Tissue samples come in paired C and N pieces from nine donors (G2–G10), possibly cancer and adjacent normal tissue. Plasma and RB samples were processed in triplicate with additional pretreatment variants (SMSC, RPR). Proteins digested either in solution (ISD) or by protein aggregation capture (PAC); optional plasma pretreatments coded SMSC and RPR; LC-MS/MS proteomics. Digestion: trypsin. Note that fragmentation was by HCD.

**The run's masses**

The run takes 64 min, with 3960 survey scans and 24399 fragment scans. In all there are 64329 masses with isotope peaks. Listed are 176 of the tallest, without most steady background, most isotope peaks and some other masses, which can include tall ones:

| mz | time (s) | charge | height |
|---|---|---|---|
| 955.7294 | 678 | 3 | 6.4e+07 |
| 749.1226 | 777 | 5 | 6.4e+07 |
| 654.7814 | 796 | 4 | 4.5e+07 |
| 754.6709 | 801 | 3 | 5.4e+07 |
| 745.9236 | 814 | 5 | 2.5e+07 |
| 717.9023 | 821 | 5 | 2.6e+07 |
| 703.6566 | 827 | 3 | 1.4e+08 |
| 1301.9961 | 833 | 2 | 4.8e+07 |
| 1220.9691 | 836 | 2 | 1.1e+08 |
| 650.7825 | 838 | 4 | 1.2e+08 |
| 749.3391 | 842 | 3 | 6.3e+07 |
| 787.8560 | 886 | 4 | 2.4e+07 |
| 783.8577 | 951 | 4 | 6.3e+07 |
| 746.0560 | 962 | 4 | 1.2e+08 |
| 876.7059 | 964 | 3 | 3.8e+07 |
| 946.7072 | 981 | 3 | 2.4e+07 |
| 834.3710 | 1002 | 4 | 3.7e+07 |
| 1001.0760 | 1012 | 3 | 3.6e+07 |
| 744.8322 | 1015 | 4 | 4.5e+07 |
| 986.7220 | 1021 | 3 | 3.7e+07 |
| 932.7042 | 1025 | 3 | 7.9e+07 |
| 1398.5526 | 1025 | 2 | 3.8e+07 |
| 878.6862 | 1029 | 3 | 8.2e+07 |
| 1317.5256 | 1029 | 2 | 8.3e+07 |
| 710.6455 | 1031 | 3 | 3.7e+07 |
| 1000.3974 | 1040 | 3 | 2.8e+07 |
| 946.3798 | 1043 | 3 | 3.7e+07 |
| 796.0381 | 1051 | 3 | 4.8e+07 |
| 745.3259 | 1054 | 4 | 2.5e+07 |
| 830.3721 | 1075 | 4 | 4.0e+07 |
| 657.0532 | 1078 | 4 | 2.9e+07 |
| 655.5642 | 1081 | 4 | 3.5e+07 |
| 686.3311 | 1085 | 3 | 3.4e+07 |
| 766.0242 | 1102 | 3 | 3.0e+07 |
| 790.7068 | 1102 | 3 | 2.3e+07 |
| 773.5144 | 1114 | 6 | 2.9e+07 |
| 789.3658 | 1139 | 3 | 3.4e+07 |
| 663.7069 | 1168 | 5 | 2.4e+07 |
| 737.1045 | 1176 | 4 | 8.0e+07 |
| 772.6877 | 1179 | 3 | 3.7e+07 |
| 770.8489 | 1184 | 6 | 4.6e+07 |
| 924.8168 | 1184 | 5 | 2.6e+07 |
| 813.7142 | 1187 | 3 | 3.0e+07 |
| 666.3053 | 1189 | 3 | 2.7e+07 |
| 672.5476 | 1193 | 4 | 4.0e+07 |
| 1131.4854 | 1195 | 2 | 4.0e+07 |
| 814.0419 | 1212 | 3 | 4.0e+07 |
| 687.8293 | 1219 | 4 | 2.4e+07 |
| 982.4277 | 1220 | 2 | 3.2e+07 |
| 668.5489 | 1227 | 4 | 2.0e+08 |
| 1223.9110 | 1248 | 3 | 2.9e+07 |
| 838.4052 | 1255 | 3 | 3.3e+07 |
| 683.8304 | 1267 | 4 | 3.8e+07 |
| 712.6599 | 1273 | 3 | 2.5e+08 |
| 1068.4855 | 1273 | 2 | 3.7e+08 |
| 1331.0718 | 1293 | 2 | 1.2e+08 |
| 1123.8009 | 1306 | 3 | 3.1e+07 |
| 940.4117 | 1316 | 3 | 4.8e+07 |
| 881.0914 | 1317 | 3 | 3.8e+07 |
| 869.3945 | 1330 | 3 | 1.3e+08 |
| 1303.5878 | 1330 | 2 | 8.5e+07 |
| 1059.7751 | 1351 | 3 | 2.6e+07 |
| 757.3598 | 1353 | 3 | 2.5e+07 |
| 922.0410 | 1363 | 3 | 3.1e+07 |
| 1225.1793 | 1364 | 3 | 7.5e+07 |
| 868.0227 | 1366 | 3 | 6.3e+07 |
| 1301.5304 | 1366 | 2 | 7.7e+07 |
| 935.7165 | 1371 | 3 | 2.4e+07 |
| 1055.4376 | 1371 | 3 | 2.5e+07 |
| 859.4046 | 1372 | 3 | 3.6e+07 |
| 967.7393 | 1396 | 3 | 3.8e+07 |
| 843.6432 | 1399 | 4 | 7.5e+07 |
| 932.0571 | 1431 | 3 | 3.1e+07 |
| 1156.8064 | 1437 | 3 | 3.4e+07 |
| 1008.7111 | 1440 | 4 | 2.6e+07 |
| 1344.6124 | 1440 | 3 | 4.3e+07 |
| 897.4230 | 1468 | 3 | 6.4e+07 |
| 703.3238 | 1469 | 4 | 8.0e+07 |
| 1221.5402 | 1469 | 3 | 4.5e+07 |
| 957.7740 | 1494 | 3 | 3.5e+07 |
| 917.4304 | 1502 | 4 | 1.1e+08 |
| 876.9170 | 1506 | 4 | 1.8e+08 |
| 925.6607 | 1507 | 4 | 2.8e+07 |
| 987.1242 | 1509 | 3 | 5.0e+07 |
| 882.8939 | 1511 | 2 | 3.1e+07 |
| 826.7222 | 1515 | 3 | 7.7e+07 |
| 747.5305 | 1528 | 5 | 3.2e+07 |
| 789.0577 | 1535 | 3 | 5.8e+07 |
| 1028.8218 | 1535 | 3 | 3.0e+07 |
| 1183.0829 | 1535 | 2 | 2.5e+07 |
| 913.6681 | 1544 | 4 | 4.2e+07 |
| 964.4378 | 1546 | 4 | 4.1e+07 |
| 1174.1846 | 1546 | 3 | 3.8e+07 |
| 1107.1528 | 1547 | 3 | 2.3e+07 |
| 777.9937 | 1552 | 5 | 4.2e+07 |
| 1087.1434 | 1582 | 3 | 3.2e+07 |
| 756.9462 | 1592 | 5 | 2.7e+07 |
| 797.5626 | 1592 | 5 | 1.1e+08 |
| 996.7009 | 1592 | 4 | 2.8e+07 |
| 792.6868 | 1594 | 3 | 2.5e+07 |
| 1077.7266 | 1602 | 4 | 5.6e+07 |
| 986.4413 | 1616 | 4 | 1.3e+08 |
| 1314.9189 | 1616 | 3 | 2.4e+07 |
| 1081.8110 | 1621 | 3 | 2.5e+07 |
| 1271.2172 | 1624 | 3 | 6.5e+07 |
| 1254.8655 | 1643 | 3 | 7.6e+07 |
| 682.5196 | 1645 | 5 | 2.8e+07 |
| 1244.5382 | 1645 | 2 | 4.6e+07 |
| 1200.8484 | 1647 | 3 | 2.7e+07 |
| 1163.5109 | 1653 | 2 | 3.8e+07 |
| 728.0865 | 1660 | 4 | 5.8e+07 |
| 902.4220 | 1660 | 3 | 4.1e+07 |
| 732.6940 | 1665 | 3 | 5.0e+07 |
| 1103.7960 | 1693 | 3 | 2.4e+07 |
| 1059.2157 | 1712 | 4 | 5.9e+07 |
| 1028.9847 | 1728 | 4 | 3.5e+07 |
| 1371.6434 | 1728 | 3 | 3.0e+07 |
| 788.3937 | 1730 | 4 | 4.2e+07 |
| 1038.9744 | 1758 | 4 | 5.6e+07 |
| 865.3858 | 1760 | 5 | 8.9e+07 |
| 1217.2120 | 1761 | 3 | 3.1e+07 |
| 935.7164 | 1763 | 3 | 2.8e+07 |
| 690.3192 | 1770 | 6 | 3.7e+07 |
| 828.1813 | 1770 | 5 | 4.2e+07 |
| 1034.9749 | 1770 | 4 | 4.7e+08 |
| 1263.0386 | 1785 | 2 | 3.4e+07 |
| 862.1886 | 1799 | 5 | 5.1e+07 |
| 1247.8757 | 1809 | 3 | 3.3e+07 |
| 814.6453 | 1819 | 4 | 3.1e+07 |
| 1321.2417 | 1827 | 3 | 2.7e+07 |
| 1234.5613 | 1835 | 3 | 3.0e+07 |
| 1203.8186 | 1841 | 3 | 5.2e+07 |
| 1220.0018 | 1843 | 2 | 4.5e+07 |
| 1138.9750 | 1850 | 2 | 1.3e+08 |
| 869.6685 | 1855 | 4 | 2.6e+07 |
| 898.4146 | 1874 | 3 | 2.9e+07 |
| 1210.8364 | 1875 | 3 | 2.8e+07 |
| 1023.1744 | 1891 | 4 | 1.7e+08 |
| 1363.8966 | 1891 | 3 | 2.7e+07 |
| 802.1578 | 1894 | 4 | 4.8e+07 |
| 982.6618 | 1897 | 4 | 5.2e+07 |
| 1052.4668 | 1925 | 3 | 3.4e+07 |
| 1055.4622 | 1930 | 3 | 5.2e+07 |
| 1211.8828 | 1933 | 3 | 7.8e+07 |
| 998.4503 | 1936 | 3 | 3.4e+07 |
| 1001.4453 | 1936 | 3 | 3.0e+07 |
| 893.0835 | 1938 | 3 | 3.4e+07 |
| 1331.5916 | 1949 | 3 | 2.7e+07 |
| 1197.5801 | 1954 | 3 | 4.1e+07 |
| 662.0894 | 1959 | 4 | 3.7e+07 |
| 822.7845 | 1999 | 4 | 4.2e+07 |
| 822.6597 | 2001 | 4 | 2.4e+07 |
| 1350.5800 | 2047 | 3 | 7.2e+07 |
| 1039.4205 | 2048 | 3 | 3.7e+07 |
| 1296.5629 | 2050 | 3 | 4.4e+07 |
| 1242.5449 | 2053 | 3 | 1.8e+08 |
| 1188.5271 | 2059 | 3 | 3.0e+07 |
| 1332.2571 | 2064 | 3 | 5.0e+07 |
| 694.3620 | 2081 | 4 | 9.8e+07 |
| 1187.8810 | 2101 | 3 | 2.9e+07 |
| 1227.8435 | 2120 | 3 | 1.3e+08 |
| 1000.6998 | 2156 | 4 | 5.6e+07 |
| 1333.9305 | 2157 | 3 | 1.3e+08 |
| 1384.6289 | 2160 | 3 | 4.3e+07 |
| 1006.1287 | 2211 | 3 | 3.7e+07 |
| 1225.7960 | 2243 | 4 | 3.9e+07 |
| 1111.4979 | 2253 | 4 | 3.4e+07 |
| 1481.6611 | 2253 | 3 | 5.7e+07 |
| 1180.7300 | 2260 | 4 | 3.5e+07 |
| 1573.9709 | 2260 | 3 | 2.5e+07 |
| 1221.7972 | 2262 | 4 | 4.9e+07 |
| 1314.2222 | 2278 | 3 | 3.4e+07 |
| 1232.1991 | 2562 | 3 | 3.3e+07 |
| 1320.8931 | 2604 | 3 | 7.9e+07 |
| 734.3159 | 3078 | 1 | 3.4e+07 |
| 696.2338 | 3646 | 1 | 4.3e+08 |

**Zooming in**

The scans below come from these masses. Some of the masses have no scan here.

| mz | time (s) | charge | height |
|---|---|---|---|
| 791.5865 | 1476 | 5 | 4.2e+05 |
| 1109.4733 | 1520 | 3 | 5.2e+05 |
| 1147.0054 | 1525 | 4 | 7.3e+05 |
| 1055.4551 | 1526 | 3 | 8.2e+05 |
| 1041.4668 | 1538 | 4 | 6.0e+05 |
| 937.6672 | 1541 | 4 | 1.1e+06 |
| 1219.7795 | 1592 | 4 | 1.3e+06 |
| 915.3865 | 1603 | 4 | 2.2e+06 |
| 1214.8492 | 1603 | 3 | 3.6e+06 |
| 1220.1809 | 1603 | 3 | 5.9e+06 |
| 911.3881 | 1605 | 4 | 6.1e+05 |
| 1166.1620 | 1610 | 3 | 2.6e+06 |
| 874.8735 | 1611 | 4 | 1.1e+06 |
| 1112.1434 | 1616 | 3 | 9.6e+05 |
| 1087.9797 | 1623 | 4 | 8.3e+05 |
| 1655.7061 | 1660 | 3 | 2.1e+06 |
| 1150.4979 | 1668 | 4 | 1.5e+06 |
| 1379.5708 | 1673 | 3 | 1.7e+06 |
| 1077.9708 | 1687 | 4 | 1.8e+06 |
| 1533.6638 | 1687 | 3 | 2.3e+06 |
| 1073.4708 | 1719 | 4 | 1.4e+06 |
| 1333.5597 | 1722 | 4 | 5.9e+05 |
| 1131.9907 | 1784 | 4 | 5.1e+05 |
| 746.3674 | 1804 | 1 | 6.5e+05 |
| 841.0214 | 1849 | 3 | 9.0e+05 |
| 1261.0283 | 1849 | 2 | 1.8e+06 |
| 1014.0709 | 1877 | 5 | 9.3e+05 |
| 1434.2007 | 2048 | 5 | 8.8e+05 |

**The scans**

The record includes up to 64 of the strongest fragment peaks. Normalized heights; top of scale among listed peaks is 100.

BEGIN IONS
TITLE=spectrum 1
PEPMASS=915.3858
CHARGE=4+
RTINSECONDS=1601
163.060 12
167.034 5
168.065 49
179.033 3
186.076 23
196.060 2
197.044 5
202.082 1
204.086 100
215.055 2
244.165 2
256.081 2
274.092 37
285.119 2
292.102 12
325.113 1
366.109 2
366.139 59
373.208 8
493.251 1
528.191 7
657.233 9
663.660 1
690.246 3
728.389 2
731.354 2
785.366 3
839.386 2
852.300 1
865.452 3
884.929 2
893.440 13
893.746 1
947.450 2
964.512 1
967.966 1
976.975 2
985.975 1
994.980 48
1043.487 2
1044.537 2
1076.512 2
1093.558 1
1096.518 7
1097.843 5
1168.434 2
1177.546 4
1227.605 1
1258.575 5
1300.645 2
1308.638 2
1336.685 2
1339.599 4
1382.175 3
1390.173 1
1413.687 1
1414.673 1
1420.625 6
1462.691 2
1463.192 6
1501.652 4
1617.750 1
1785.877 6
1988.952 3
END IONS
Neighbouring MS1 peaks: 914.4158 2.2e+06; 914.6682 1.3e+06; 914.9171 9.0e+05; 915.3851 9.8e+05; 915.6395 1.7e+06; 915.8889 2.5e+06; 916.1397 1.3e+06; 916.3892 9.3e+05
Peak annotations:
373.208,y3 +PEK
728.389,y6 +NLQ
865.452,y7 +H
964.512,y8 +V
1093.558,y9 +E
1336.685,y12 +GSV
202.082,b2 +NS
1413.687,b13
285.119,b3-H2O
168.065,HexNAc-2H2O oxonium
186.076,HexNAc-H2O oxonium
204.086,HexNAc oxonium
274.092,NeuAc-H2O oxonium
292.102,NeuAc oxonium
366.139,HexHexNAc oxonium
528.191,Hex2HexNAc oxonium
657.233,HexHexNAcNeuAc oxonium
663.660,Y1³⁺
731.354,Y2³⁺
785.366,Y3³⁺
839.386,Y4³⁺
893.440,Y0²⁺
994.980,Y1²⁺
1096.518,Y2²⁺
1177.546,Y3²⁺
1258.575,Y4²⁺
1339.599,Y5²⁺
1785.877,Y0
1988.952,Y1
493.251,int(HNLQ)
Top candidate: N[Glycan:HexNAc3Hex6NeuAc1]STFGSVEVHNLQPEK
Probability correct: 90%
Other candidates: none

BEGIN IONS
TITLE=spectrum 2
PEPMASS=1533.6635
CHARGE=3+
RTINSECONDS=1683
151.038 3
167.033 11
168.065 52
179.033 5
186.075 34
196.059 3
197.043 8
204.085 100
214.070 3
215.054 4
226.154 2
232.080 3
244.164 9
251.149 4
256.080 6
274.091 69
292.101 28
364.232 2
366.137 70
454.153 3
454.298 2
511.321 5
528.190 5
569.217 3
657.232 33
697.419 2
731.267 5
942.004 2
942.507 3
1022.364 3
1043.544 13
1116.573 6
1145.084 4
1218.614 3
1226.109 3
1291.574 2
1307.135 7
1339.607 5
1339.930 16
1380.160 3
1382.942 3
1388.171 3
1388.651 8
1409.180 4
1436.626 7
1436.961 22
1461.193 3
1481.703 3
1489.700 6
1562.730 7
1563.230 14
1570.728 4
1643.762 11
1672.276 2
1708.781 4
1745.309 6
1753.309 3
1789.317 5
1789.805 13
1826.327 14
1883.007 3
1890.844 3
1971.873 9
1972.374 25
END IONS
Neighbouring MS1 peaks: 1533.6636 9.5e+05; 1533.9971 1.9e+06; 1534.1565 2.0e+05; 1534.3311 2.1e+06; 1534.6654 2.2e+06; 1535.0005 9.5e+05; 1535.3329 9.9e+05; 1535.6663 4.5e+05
Peak annotations:
244.164,y2 +PK
454.298,y4 +PL
511.321,y5 +G
697.419,y7 +SV
251.149,b2 +LH
364.232,b3 +I
226.154,y2-H2O
168.065,HexNAc-2H2O oxonium
186.075,HexNAc-H2O oxonium
204.085,HexNAc oxonium
274.091,NeuAc-H2O oxonium
292.101,NeuAc oxonium
366.137,HexHexNAc oxonium
528.190,Hex2HexNAc oxonium
657.232,HexHexNAcNeuAc oxonium
942.004,Y0²⁺
1043.544,Y1²⁺
1116.573,Y1+Fuc²⁺
1145.084,Y2²⁺
1226.109,Y3²⁺
1307.135,Y4²⁺
1388.171,Y5²⁺
1883.007,Y0
942.507,Y0²⁺ 13C
Top candidate: LHINHNN[Glycan:HexNAc5Hex6Fuc1NeuAc2]LTESVGPLPK
Probability correct: 90%
Other candidates: none

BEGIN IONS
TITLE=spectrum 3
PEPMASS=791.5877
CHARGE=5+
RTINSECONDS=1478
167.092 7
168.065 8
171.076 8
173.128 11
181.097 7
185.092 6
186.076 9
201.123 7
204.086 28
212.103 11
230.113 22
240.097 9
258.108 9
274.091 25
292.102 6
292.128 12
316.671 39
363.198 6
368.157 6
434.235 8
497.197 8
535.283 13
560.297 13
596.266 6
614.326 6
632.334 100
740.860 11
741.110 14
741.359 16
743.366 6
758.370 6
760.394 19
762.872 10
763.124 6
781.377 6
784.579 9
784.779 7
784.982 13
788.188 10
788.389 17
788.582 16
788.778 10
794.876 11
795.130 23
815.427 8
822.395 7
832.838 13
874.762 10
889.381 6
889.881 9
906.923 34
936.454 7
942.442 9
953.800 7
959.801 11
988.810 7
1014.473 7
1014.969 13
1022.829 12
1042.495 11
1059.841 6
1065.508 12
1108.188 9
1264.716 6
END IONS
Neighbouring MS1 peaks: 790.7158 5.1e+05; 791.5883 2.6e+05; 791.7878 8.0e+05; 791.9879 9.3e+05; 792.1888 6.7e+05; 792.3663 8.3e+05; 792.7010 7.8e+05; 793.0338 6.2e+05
Peak annotations:
363.198,y3 +TSR
434.235,y4 +A
535.283,y5 +T
632.334,y6 +P
316.671,y6²⁺
760.394,y7 +Q
201.123,b2 +TV
560.297,b10²⁺
874.762,b24³⁺
959.801,b27³⁺ +PSA
988.810,b28³⁺ +S
1065.508,b30³⁺ +TE
1108.188,b31³⁺ +Q
614.326,y6-H2O
743.366,y7-NH3
173.128,a2
212.103,int(TGA-H2O)
230.113,int(TGA)
Top candidate: TVATTRPTPH[Carbamidomethyl]PTGAQTQTTFTTHMPSASTEQPTATSR
Probability correct: 30%
Other candidates: none

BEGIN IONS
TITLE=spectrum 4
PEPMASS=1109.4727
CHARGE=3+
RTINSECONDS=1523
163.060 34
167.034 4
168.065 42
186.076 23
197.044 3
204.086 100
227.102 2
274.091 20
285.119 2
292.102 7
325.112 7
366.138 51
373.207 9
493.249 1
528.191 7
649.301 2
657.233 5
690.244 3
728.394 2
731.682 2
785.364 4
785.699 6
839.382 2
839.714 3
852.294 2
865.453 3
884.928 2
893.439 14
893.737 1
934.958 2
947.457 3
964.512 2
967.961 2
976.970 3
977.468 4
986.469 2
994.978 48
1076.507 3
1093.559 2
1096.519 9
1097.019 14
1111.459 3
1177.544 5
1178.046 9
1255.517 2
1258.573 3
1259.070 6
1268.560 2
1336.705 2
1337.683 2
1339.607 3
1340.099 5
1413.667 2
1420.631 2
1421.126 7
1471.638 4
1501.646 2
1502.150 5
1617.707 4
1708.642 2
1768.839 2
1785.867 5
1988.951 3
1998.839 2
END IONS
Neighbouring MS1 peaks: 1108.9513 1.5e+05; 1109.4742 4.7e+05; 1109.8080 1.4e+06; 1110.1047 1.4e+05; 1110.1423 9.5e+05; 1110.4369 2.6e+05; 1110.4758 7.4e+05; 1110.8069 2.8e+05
Peak annotations:
373.207,y3 +PEK
728.394,y6 +NLQ
865.453,y7 +H
964.512,y8 +V
1093.559,y9 +E
1336.705,y12 +GSV
1413.667,b13
285.119,b3-H2O
168.065,HexNAc-2H2O oxonium
186.076,HexNAc-H2O oxonium
204.086,HexNAc oxonium
366.138,HexHexNAc oxonium
528.191,Hex2HexNAc oxonium
785.364,Y3³⁺
839.382,Y4³⁺
893.439,Y0²⁺
994.978,Y1²⁺
1096.519,Y2²⁺
1177.544,Y3²⁺
1258.573,Y4²⁺
1339.607,Y5²⁺
1785.867,Y0
1988.951,Y1
227.102,int(PE)
493.249,int(HNLQ)
785.699,Y3³⁺ 13C
839.714,Y4³⁺ 13C
1097.019,Y2²⁺ 13C
1178.046,Y3²⁺ 13C
1259.070,Y4²⁺ 13C
1340.099,Y5²⁺ 13C
Top candidate: NSTFGSVEVHNLQPEK carrying about 1541 Da of N-glycan of unsettled composition
Probability correct: 90%
Other candidates: none

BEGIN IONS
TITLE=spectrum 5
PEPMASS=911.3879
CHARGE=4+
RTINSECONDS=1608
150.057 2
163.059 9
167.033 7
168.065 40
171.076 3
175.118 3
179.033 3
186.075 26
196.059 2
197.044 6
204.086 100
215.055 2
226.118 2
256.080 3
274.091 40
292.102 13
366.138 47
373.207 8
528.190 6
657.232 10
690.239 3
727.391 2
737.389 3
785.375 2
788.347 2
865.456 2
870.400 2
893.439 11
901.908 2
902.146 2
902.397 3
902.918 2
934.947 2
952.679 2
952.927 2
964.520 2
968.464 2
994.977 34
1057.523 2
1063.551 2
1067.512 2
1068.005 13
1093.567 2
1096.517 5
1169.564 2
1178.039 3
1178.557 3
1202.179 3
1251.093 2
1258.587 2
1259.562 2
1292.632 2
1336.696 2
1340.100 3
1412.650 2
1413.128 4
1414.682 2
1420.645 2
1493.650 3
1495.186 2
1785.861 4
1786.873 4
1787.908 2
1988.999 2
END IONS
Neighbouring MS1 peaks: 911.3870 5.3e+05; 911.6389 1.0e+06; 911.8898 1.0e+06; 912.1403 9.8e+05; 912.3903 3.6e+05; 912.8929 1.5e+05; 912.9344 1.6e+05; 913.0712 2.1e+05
Peak annotations:
373.207,y3 +PEK
865.456,y7
964.520,y8 +V
1093.567,y9 +E
1336.696,y12 +GSV
168.065,HexNAc-2H2O oxonium
186.075,HexNAc-H2O oxonium
204.086,HexNAc oxonium
274.091,NeuAc-H2O oxonium
292.102,NeuAc oxonium
366.138,HexHexNAc oxonium
528.190,Hex2HexNAc oxonium
657.232,HexHexNAcNeuAc oxonium
785.375,Y3³⁺
893.439,Y0²⁺
994.977,Y1²⁺
1068.005,Y1+Fuc²⁺
1096.517,Y2²⁺
1169.564,Y2+Fuc²⁺
1258.587,Y4²⁺
1785.861,Y0
226.118,int(QP)
1786.873,Y0 13C
Top candidate: N[Glycan:HexNAc3Hex5Fuc1NeuAc1]STFGSVEVHNLQPEK
Probability correct: 90%
Other candidates: none

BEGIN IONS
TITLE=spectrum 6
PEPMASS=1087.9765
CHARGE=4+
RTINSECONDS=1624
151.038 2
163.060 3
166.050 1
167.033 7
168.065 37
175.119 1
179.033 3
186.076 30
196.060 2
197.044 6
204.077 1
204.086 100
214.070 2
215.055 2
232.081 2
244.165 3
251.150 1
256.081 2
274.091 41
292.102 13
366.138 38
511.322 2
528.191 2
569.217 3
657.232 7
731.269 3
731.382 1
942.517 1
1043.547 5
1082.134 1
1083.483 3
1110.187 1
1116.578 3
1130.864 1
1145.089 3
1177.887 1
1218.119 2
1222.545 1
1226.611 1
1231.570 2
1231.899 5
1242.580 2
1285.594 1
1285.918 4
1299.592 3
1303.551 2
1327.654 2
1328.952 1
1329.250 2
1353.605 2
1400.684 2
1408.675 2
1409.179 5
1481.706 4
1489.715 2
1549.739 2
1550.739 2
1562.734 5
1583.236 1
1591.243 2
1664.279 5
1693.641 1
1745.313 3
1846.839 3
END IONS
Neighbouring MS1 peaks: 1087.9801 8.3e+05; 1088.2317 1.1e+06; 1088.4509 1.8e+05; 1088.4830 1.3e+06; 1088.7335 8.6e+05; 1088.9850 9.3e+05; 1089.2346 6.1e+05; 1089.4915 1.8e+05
Peak annotations: nothing assigned
Top candidate: no peptide assigned

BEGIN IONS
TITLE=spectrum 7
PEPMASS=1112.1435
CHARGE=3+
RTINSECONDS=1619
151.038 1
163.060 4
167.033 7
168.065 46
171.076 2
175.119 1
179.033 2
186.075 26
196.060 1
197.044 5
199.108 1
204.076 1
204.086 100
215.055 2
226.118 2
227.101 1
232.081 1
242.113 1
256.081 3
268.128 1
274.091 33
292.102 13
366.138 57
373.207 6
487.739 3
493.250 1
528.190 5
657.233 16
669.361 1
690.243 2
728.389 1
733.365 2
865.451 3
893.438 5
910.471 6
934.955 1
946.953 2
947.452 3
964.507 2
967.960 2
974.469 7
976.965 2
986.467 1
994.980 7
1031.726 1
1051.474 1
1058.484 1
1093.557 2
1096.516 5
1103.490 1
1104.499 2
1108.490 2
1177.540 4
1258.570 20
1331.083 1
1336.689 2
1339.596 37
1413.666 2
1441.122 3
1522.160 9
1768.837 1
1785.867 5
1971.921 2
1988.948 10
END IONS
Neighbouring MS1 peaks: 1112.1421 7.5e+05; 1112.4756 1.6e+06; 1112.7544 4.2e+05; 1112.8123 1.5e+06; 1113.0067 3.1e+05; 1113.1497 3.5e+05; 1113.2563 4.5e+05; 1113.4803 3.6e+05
Peak annotations:
373.207,y3 +PEK
728.389,y6 +NLQ
865.451,y7 +H
964.507,y8 +V
1093.557,y9 +E
1336.689,y12 +GSV
1058.484,b10
1413.666,b13 +NLQ
733.365,y13-H2O²⁺
168.065,HexNAc-2H2O oxonium
186.075,HexNAc-H2O oxonium
204.086,HexNAc oxonium
274.091,NeuAc-H2O oxonium
292.102,NeuAc oxonium
366.138,HexHexNAc oxonium
528.190,Hex2HexNAc oxonium
657.233,HexHexNAcNeuAc oxonium
893.438,Y0²⁺
994.980,Y1²⁺
1096.516,Y2²⁺
1177.540,Y3²⁺
1258.570,Y4²⁺
1339.596,Y5²⁺
1785.867,Y0
1988.948,Y1
199.108,int(PE-CO)
226.118,int(QP)
227.101,int(PE)
493.250,int(HNLQ)
Top candidate: N[Glycan:HexNAc3Hex4NeuAc1]STFGSVEVHNLQPEK
Probability correct: 90%
Other candidates: none

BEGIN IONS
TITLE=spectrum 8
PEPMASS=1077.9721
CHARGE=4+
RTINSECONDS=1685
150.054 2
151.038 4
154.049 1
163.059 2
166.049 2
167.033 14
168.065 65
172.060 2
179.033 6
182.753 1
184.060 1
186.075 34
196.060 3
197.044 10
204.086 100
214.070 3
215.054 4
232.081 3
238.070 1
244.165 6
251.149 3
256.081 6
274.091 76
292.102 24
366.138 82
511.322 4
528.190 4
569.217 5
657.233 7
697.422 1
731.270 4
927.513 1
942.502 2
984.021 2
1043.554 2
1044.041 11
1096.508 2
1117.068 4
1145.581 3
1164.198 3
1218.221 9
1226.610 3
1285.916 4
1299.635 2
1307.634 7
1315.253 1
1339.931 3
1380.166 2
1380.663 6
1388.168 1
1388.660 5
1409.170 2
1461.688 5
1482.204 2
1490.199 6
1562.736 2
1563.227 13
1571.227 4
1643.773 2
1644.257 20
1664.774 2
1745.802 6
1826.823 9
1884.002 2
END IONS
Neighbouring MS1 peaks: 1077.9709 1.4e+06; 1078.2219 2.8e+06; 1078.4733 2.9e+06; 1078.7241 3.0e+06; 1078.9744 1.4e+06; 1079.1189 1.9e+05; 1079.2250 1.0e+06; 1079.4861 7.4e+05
Peak annotations:
244.165,y2 +PK
511.322,y5 +GPL
697.422,y7 +SV
927.513,y9 +TE
251.149,b2 +LH
168.065,HexNAc-2H2O oxonium
186.075,HexNAc-H2O oxonium
204.086,HexNAc oxonium
366.138,HexHexNAc oxonium
528.190,Hex2HexNAc oxonium
1043.554,Y1²⁺
1388.168,Y5²⁺
Top candidate: LHINHNNLTESVGPLPK, glycosylated (about 2426 Da of glycan, composition uncertain)
Probability correct: 90%
Other candidates: none

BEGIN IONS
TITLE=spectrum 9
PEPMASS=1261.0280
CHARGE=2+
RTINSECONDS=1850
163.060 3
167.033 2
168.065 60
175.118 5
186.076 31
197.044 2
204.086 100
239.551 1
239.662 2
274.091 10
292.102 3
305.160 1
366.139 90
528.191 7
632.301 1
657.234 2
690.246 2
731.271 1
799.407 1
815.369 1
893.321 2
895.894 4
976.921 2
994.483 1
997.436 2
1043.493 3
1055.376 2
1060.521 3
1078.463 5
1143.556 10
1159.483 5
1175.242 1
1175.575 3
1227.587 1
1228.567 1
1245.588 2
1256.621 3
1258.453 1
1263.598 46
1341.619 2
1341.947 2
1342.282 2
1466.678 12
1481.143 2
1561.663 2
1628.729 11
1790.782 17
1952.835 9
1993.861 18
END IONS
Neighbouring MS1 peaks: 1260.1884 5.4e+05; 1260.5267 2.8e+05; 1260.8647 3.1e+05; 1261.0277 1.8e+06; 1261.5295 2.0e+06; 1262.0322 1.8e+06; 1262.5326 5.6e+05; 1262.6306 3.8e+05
Peak annotations:
175.118,y1 +R
799.407,y7
305.160,y2-NH3
168.065,HexNAc-2H2O oxonium
186.076,HexNAc-H2O oxonium
204.086,HexNAc oxonium
366.139,HexHexNAc oxonium
528.191,Hex2HexNAc oxonium
632.301,Y1²⁺
895.894,Y4²⁺
976.921,Y5²⁺
1060.521,Y0
1263.598,Y1
1466.678,Y2
1628.729,Y3
1790.782,Y4
1952.835,Y5
Top candidate: FNGSVSFFR, glycosylated (about 1461 Da of glycan, composition uncertain)
Probability correct: 90%
Other candidates: none

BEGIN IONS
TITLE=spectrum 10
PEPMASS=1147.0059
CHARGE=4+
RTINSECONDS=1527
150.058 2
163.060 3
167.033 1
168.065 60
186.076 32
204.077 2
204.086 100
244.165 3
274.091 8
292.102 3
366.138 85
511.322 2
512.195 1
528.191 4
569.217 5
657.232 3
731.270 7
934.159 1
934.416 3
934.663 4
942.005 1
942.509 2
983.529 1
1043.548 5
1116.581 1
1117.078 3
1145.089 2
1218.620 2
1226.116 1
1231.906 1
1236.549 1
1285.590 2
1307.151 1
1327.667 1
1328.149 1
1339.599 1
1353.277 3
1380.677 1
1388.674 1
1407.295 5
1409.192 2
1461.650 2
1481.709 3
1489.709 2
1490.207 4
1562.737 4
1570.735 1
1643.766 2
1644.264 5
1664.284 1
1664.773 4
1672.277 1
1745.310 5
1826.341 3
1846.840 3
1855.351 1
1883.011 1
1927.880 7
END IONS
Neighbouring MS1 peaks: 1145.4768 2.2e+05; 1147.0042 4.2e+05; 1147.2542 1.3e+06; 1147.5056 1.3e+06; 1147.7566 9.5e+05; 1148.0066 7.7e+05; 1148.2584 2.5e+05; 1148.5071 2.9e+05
Peak annotations: nothing assigned
Top candidate: not identified

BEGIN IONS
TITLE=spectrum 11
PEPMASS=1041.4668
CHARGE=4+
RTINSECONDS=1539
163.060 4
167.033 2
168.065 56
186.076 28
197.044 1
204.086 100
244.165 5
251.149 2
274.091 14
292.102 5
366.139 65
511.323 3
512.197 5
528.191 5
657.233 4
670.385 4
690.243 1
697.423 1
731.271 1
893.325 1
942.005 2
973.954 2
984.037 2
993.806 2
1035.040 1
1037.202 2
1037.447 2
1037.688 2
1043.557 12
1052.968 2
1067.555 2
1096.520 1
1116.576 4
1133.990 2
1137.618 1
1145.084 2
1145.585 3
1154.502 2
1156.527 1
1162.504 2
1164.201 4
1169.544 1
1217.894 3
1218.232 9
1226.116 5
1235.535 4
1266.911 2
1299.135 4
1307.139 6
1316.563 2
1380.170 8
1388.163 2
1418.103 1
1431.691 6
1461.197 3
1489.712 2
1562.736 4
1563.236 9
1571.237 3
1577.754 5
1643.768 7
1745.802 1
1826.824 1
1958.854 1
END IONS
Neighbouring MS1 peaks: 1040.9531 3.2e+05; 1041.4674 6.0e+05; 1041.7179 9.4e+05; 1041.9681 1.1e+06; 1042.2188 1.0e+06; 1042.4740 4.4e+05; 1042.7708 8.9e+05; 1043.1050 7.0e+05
Peak annotations:
244.165,y2 +PK
511.323,y5 +GPL
697.423,y7 +SV
251.149,b2 +LH
1137.618,y11-NH3
168.065,HexNAc-2H2O oxonium
186.076,HexNAc-H2O oxonium
204.086,HexNAc oxonium
366.139,HexHexNAc oxonium
512.197,HexHexNAcFuc oxonium
528.191,Hex2HexNAc oxonium
942.005,Y0²⁺
1043.557,Y1²⁺
1116.576,Y1+Fuc²⁺
1145.084,Y2²⁺
1226.116,Y3²⁺
1307.139,Y4²⁺
1388.163,Y5²⁺
1145.585,Y2²⁺ 13C
Top candidate: LHINHNNLTESVGPLPK carrying about 2280 Da of N-glycan of unsettled composition
Probability correct: 90%
Other candidates: none

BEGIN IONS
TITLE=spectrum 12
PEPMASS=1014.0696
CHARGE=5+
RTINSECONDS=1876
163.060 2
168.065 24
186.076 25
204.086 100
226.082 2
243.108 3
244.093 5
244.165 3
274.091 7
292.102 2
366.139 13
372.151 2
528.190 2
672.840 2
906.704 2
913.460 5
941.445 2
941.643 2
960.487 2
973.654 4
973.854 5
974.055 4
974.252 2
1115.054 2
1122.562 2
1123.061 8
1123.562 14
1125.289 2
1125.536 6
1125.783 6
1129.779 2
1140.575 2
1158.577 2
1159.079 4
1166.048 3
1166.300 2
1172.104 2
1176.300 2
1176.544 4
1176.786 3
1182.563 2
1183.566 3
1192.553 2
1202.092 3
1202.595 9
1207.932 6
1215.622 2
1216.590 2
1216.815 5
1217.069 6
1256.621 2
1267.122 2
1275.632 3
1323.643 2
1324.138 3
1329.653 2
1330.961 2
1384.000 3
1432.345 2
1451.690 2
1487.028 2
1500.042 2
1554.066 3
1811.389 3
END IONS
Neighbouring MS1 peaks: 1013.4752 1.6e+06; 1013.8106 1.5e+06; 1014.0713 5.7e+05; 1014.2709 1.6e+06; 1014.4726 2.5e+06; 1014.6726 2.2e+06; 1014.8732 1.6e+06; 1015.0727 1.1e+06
Peak annotations: nothing assigned
Top candidate: unassigned

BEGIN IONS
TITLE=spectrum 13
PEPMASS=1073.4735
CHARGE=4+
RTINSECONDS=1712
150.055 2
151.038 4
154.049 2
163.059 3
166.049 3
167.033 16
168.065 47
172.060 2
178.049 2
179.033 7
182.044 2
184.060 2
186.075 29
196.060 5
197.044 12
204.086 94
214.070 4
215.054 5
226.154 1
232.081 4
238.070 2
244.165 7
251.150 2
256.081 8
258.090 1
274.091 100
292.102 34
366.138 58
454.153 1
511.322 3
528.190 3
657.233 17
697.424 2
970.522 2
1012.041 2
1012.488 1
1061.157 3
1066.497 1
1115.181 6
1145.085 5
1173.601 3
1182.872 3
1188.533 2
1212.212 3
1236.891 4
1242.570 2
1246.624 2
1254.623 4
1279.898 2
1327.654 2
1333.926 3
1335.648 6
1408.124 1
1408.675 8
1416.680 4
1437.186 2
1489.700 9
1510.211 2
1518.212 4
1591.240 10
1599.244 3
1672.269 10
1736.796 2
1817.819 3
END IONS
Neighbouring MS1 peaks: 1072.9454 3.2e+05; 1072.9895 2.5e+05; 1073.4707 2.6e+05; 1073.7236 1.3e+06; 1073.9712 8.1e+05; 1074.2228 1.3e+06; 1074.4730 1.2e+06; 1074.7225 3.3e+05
Peak annotations: nothing assigned
Top candidate: not identified

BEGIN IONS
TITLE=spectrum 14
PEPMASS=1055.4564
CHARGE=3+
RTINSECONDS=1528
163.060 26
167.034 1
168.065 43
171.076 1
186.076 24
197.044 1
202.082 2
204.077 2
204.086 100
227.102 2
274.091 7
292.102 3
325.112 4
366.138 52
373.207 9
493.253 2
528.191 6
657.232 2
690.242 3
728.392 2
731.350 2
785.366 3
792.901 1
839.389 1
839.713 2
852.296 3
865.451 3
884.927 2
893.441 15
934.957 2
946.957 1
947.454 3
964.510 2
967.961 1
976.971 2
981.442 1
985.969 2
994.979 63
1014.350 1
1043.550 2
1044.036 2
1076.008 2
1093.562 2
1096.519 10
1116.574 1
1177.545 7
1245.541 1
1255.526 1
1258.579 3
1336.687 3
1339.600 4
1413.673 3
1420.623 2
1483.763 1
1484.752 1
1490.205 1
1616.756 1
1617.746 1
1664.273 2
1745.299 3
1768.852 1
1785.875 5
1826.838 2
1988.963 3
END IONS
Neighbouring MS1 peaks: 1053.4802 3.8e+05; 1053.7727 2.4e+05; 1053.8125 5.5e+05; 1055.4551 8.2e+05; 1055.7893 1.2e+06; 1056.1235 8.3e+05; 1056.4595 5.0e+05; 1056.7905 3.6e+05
Peak annotations:
373.207,y3 +PEK
728.392,y6 +NLQ
865.451,y7 +H
964.510,y8 +V
1093.562,y9 +E
1336.687,y12 +GSV
1483.763,y13 +F
792.901,y14²⁺ +T
202.082,b2 +NS
1413.673,b13
168.065,HexNAc-2H2O oxonium
186.076,HexNAc-H2O oxonium
204.086,HexNAc oxonium
366.138,HexHexNAc oxonium
528.191,Hex2HexNAc oxonium
731.350,Y2³⁺
785.366,Y3³⁺
839.389,Y4³⁺
893.441,Y0²⁺
994.979,Y1²⁺
1096.519,Y2²⁺
1177.545,Y3²⁺
1258.579,Y4²⁺
1339.600,Y5²⁺
1785.875,Y0
1988.963,Y1
227.102,int(PE)
493.253,int(HNLQ)
Top candidate: NSTFGSVEVHNLQPEK, glycosylated (about 1378 Da of glycan, composition uncertain)
Probability correct: 90%
Other candidates: none

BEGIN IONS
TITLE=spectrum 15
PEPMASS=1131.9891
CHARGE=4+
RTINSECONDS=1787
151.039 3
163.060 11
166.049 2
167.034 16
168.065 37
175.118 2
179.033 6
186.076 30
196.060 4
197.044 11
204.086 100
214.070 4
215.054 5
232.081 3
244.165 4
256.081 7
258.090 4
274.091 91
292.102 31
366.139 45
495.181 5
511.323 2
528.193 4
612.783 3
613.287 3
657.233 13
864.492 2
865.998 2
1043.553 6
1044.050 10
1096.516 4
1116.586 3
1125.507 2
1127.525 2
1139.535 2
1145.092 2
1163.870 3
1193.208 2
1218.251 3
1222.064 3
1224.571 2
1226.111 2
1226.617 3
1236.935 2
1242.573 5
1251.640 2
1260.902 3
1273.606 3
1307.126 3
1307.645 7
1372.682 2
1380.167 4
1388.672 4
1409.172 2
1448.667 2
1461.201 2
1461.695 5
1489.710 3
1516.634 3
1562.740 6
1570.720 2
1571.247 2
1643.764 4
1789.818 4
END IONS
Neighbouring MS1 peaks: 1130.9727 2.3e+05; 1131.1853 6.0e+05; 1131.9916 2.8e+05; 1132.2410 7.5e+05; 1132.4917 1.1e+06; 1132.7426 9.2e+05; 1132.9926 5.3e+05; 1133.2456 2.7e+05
Peak annotations: nothing assigned
Top candidate: unknown

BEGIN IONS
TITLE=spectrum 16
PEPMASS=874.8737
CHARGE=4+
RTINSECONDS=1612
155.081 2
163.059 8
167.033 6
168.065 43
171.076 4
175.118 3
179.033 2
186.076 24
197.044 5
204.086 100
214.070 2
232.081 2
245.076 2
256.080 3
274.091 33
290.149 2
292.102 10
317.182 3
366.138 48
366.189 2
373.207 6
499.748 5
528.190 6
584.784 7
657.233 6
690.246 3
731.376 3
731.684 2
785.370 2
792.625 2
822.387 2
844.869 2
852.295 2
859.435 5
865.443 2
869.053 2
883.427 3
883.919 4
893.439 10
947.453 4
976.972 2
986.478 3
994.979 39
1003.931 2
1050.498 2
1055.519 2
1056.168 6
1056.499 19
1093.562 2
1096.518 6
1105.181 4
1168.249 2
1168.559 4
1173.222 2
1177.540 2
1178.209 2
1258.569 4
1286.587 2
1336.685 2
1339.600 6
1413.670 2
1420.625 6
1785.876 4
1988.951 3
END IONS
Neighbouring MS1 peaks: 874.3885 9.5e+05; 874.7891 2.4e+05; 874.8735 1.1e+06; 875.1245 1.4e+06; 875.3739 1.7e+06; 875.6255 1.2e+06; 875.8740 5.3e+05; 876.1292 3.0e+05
Peak annotations:
373.207,y3 +PEK
865.443,y7
1093.562,y9 +EV
1336.685,y12 +GSV
1413.670,b13
168.065,HexNAc-2H2O oxonium
186.076,HexNAc-H2O oxonium
204.086,HexNAc oxonium
274.091,NeuAc-H2O oxonium
292.102,NeuAc oxonium
366.138,HexHexNAc oxonium
528.190,Hex2HexNAc oxonium
657.233,HexHexNAcNeuAc oxonium
785.370,Y3³⁺
893.439,Y0²⁺
994.979,Y1²⁺
1096.518,Y2²⁺
1177.540,Y3²⁺
1258.569,Y4²⁺
1339.600,Y5²⁺
1785.876,Y0
1988.951,Y1
Top candidate: N[Glycan:HexNAc3Hex5NeuAc1]STFGSVEVHNLQPEK
Probability correct: 90%
Other candidates: none

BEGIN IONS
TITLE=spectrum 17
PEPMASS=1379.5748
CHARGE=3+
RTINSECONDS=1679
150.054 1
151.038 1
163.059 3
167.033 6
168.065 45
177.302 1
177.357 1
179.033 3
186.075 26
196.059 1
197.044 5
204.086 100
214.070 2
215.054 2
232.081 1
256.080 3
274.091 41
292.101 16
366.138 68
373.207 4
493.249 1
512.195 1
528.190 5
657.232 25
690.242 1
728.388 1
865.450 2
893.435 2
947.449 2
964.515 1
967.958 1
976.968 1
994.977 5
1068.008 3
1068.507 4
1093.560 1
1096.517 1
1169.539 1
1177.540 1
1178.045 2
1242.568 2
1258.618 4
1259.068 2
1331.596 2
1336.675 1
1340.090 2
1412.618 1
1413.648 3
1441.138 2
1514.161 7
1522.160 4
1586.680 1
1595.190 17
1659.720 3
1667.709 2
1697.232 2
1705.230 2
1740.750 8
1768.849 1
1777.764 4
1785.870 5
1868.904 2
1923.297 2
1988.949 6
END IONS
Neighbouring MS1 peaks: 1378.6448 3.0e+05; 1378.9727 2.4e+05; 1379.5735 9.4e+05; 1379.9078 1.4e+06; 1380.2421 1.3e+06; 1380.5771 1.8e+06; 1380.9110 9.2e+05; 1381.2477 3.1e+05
Peak annotations:
373.207,y3 +PEK
728.388,y6 +NLQ
865.450,y7 +H
964.515,y8 +V
1093.560,y9 +E
1336.675,y12 +GSV
168.065,HexNAc-2H2O oxonium
186.075,HexNAc-H2O oxonium
204.086,HexNAc oxonium
274.091,NeuAc-H2O oxonium
292.101,NeuAc oxonium
366.138,HexHexNAc oxonium
512.195,HexHexNAcFuc oxonium
528.190,Hex2HexNAc oxonium
657.232,HexHexNAcNeuAc oxonium
893.435,Y0²⁺
994.977,Y1²⁺
1068.008,Y1+Fuc²⁺
1096.517,Y2²⁺
1169.539,Y2+Fuc²⁺
1177.540,Y3²⁺
1785.870,Y0
1988.949,Y1
493.249,int(HNLQ)
1068.507,Y1+Fuc²⁺ 13C
1178.045,Y3²⁺ 13C
Top candidate: N[Glycan:HexNAc4Hex5Fuc1NeuAc2]STFGSVEVHNLQPEK
Probability correct: 90%
Other candidates: none

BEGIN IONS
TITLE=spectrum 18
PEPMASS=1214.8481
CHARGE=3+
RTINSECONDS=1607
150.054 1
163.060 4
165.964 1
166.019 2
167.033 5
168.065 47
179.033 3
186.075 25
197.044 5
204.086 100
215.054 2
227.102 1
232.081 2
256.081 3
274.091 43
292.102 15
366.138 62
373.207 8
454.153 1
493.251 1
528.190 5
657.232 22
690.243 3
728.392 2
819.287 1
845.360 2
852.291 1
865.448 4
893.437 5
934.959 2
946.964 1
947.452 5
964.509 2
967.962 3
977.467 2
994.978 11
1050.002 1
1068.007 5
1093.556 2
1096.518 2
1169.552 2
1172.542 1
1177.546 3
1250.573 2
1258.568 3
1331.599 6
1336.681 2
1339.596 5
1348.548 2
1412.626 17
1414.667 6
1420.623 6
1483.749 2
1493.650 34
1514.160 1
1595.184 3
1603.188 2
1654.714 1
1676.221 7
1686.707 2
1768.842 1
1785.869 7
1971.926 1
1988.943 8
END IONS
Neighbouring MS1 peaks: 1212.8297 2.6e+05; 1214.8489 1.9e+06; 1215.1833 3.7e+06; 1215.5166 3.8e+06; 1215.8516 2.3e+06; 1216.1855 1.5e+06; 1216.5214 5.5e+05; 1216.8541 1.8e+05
Peak annotations:
373.207,y3 +PEK
728.392,y6 +NLQ
865.448,y7 +H
964.509,y8 +V
1093.556,y9 +E
1336.681,y12 +GSV
1483.749,y13 +F
168.065,HexNAc-2H2O oxonium
186.075,HexNAc-H2O oxonium
204.086,HexNAc oxonium
274.091,NeuAc-H2O oxonium
292.102,NeuAc oxonium
366.138,HexHexNAc oxonium
528.190,Hex2HexNAc oxonium
657.232,HexHexNAcNeuAc oxonium
893.437,Y0²⁺
994.978,Y1²⁺
1068.007,Y1+Fuc²⁺
1096.518,Y2²⁺
1169.552,Y2+Fuc²⁺
1177.546,Y3²⁺
1258.568,Y4²⁺
1339.596,Y5²⁺
1785.869,Y0
1988.943,Y1
227.102,int(PE)
493.251,int(HNLQ)
Top candidate: N[Glycan:HexNAc3Hex5Fuc1NeuAc1]STFGSVEVHNLQPEK
Probability correct: 90%
Other candidates: none

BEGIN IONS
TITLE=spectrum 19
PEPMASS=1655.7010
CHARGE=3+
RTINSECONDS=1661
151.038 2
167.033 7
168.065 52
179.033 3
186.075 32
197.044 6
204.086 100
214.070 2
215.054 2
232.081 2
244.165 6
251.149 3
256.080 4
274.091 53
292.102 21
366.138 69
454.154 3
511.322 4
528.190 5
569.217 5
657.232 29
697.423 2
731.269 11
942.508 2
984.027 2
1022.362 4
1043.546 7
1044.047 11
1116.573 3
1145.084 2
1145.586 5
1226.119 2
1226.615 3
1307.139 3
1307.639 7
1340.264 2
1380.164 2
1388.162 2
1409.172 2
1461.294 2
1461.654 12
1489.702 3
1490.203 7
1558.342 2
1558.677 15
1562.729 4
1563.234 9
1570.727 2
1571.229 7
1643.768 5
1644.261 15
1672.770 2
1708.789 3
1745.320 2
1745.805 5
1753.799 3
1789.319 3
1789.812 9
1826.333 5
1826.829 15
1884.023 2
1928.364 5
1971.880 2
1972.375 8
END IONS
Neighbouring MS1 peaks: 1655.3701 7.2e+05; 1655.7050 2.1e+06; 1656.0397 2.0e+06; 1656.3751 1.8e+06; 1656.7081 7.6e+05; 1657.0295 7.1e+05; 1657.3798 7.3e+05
Peak annotations:
244.165,y2 +PK
511.322,y5 +GPL
697.423,y7 +SV
251.149,b2 +LH
168.065,HexNAc-2H2O oxonium
186.075,HexNAc-H2O oxonium
204.086,HexNAc oxonium
274.091,NeuAc-H2O oxonium
292.102,NeuAc oxonium
366.138,HexHexNAc oxonium
528.190,Hex2HexNAc oxonium
657.232,HexHexNAcNeuAc oxonium
1043.546,Y1²⁺
1116.573,Y1+Fuc²⁺
1145.084,Y2²⁺
1226.119,Y3²⁺
1307.139,Y4²⁺
1388.162,Y5²⁺
1044.047,Y1²⁺ 13C
1145.586,Y2²⁺ 13C
1226.615,Y3²⁺ 13C
1307.639,Y4²⁺ 13C
Top candidate: LHINHNN[Glycan:HexNAc6Hex7Fuc1NeuAc2]LTESVGPLPK as its M+1 isotope
Probability correct: 90%
Other candidates: none

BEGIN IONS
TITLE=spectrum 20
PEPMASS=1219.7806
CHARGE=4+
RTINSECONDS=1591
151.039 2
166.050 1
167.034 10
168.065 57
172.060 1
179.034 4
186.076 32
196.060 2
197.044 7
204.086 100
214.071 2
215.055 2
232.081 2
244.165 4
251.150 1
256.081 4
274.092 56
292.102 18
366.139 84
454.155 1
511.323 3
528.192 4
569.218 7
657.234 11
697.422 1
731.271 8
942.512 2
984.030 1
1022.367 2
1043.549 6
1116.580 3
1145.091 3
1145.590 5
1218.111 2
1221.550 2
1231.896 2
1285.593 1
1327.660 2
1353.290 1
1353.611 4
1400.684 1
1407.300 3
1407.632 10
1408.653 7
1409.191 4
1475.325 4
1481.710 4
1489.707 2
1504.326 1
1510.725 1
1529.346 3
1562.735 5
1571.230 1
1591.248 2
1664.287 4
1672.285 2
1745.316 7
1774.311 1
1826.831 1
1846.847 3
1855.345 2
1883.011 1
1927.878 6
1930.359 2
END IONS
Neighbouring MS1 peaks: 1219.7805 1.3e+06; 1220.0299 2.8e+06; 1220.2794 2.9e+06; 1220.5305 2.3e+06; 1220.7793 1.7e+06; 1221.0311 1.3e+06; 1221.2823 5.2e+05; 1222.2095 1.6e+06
Peak annotations:
244.165,y2 +PK
511.323,y5 +GPL
697.422,y7 +SV
251.150,b2 +LH
168.065,HexNAc-2H2O oxonium
186.076,HexNAc-H2O oxonium
204.086,HexNAc oxonium
274.092,NeuAc-H2O oxonium
292.102,NeuAc oxonium
366.139,HexHexNAc oxonium
528.192,Hex2HexNAc oxonium
657.234,HexHexNAcNeuAc oxonium
1043.549,Y1²⁺
1116.580,Y1+Fuc²⁺
1145.091,Y2²⁺
1218.111,Y2+Fuc²⁺
1883.011,Y0
1145.590,Y2²⁺ 13C
Top candidate: LHINHNN[Glycan:HexNAc7Hex7Fuc1NeuAc1]LTESVGPLPK
Probability correct: 90%
Other candidates: none

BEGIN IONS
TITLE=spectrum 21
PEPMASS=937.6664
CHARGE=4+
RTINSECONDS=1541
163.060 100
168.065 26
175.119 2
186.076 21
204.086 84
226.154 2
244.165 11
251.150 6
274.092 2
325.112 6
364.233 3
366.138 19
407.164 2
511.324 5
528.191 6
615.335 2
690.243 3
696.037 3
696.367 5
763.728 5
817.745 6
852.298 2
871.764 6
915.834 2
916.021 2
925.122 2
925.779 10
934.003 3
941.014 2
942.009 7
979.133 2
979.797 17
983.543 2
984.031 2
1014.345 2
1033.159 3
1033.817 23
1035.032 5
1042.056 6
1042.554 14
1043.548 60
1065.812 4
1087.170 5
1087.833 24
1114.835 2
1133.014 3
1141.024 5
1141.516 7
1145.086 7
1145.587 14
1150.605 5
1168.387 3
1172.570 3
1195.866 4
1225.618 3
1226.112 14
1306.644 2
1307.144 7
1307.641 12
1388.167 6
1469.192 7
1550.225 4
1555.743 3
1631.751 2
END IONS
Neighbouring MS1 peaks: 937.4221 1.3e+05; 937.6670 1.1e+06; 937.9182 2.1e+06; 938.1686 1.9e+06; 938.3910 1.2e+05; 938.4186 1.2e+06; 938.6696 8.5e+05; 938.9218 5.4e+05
Peak annotations:
244.165,y2 +PK
511.324,y5 +GPL
251.150,b2 +LH
364.233,b3 +I
615.335,b5 +NH
226.154,y2-H2O
168.065,HexNAc-2H2O oxonium
186.076,HexNAc-H2O oxonium
204.086,HexNAc oxonium
366.138,HexHexNAc oxonium
528.191,Hex2HexNAc oxonium
696.037,Y1³⁺
763.728,Y2³⁺
817.745,Y3³⁺
871.764,Y4³⁺
925.779,Y5³⁺
942.009,Y0²⁺
1043.548,Y1²⁺
1145.086,Y2²⁺
1226.112,Y3²⁺
1307.144,Y4²⁺
1388.167,Y5²⁺
696.367,Y1³⁺ 13C
1145.587,Y2²⁺ 13C
1307.641,Y4²⁺ 13C
Top candidate: LHINHNN[Glycan:HexNAc2Hex9]LTESVGPLPK
Probability correct: 90%
Other candidates: none

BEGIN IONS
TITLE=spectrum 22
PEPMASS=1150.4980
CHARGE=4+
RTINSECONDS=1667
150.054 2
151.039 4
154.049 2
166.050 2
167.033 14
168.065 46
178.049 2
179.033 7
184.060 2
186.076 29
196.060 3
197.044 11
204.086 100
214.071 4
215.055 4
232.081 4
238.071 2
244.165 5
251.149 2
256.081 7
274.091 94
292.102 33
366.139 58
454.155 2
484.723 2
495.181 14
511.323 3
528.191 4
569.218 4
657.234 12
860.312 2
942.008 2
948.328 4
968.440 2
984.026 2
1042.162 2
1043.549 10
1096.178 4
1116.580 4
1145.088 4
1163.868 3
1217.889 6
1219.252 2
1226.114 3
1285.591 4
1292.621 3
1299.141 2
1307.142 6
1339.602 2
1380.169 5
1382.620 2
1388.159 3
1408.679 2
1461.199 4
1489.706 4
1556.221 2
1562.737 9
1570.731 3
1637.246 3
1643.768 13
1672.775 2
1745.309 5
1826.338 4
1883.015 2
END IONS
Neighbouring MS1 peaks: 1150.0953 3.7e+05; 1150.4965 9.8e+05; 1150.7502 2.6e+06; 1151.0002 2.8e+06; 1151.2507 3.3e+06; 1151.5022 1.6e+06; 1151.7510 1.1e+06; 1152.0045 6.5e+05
Peak annotations: nothing assigned
Top candidate: not identified

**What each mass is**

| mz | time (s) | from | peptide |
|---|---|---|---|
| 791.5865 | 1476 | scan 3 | TVATTRPTPH[Carbamidomethyl]PTGAQTQTTFTTHMPSASTEQPTATSR (only a guess) |
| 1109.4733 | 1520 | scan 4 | NSTFGSVEVHNLQPEK, glycosylated (about 1541 Da of glycan, composition uncertain) |
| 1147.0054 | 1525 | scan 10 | unlabelled |
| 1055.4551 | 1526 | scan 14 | NSTFGSVEVHNLQPEK carrying about 1378 Da of N-glycan of unsettled composition |
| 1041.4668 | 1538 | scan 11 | LHINHNNLTESVGPLPK, glycosylated (about 2280 Da of glycan, composition uncertain) |
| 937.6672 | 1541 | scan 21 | LHINHNN[Glycan:HexNAc2Hex9]LTESVGPLPK |
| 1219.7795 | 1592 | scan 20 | LHINHNN[Glycan:HexNAc7Hex7Fuc1NeuAc1]LTESVGPLPK |
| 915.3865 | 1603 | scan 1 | N[Glycan:HexNAc3Hex6NeuAc1]STFGSVEVHNLQPEK |
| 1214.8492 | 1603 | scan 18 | N[Glycan:HexNAc3Hex5Fuc1NeuAc1]STFGSVEVHNLQPEK |
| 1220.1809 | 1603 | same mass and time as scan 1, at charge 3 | N[Glycan:HexNAc3Hex6NeuAc1]STFGSVEVHNLQPEK |
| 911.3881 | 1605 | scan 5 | N[Glycan:HexNAc3Hex5Fuc1NeuAc1]STFGSVEVHNLQPEK |
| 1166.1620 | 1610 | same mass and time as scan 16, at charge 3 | N[Glycan:HexNAc3Hex5NeuAc1]STFGSVEVHNLQPEK |
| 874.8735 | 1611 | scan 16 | N[Glycan:HexNAc3Hex5NeuAc1]STFGSVEVHNLQPEK |
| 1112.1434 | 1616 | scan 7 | N[Glycan:HexNAc3Hex4NeuAc1]STFGSVEVHNLQPEK |
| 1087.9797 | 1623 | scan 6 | unlabelled |
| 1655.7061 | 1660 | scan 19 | LHINHNN[Glycan:HexNAc6Hex7Fuc1NeuAc2]LTESVGPLPK as its M+1 isotope |
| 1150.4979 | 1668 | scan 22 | unlabelled |
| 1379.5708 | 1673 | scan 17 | N[Glycan:HexNAc4Hex5Fuc1NeuAc2]STFGSVEVHNLQPEK |
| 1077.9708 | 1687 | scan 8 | LHINHNNLTESVGPLPK carrying about 2426 Da of N-glycan of unsettled composition |
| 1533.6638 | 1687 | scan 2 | LHINHNN[Glycan:HexNAc5Hex6Fuc1NeuAc2]LTESVGPLPK |
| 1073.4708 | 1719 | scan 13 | unlabelled |
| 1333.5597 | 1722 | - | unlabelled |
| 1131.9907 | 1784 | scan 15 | unlabelled |
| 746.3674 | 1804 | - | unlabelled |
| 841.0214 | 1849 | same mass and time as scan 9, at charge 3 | FNGSVSFFR plus an N-glycan near 1461 Da; its composition is open |
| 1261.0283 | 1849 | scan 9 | FNGSVSFFR plus an N-glycan near 1461 Da; its composition is open |
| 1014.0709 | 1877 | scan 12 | unlabelled |
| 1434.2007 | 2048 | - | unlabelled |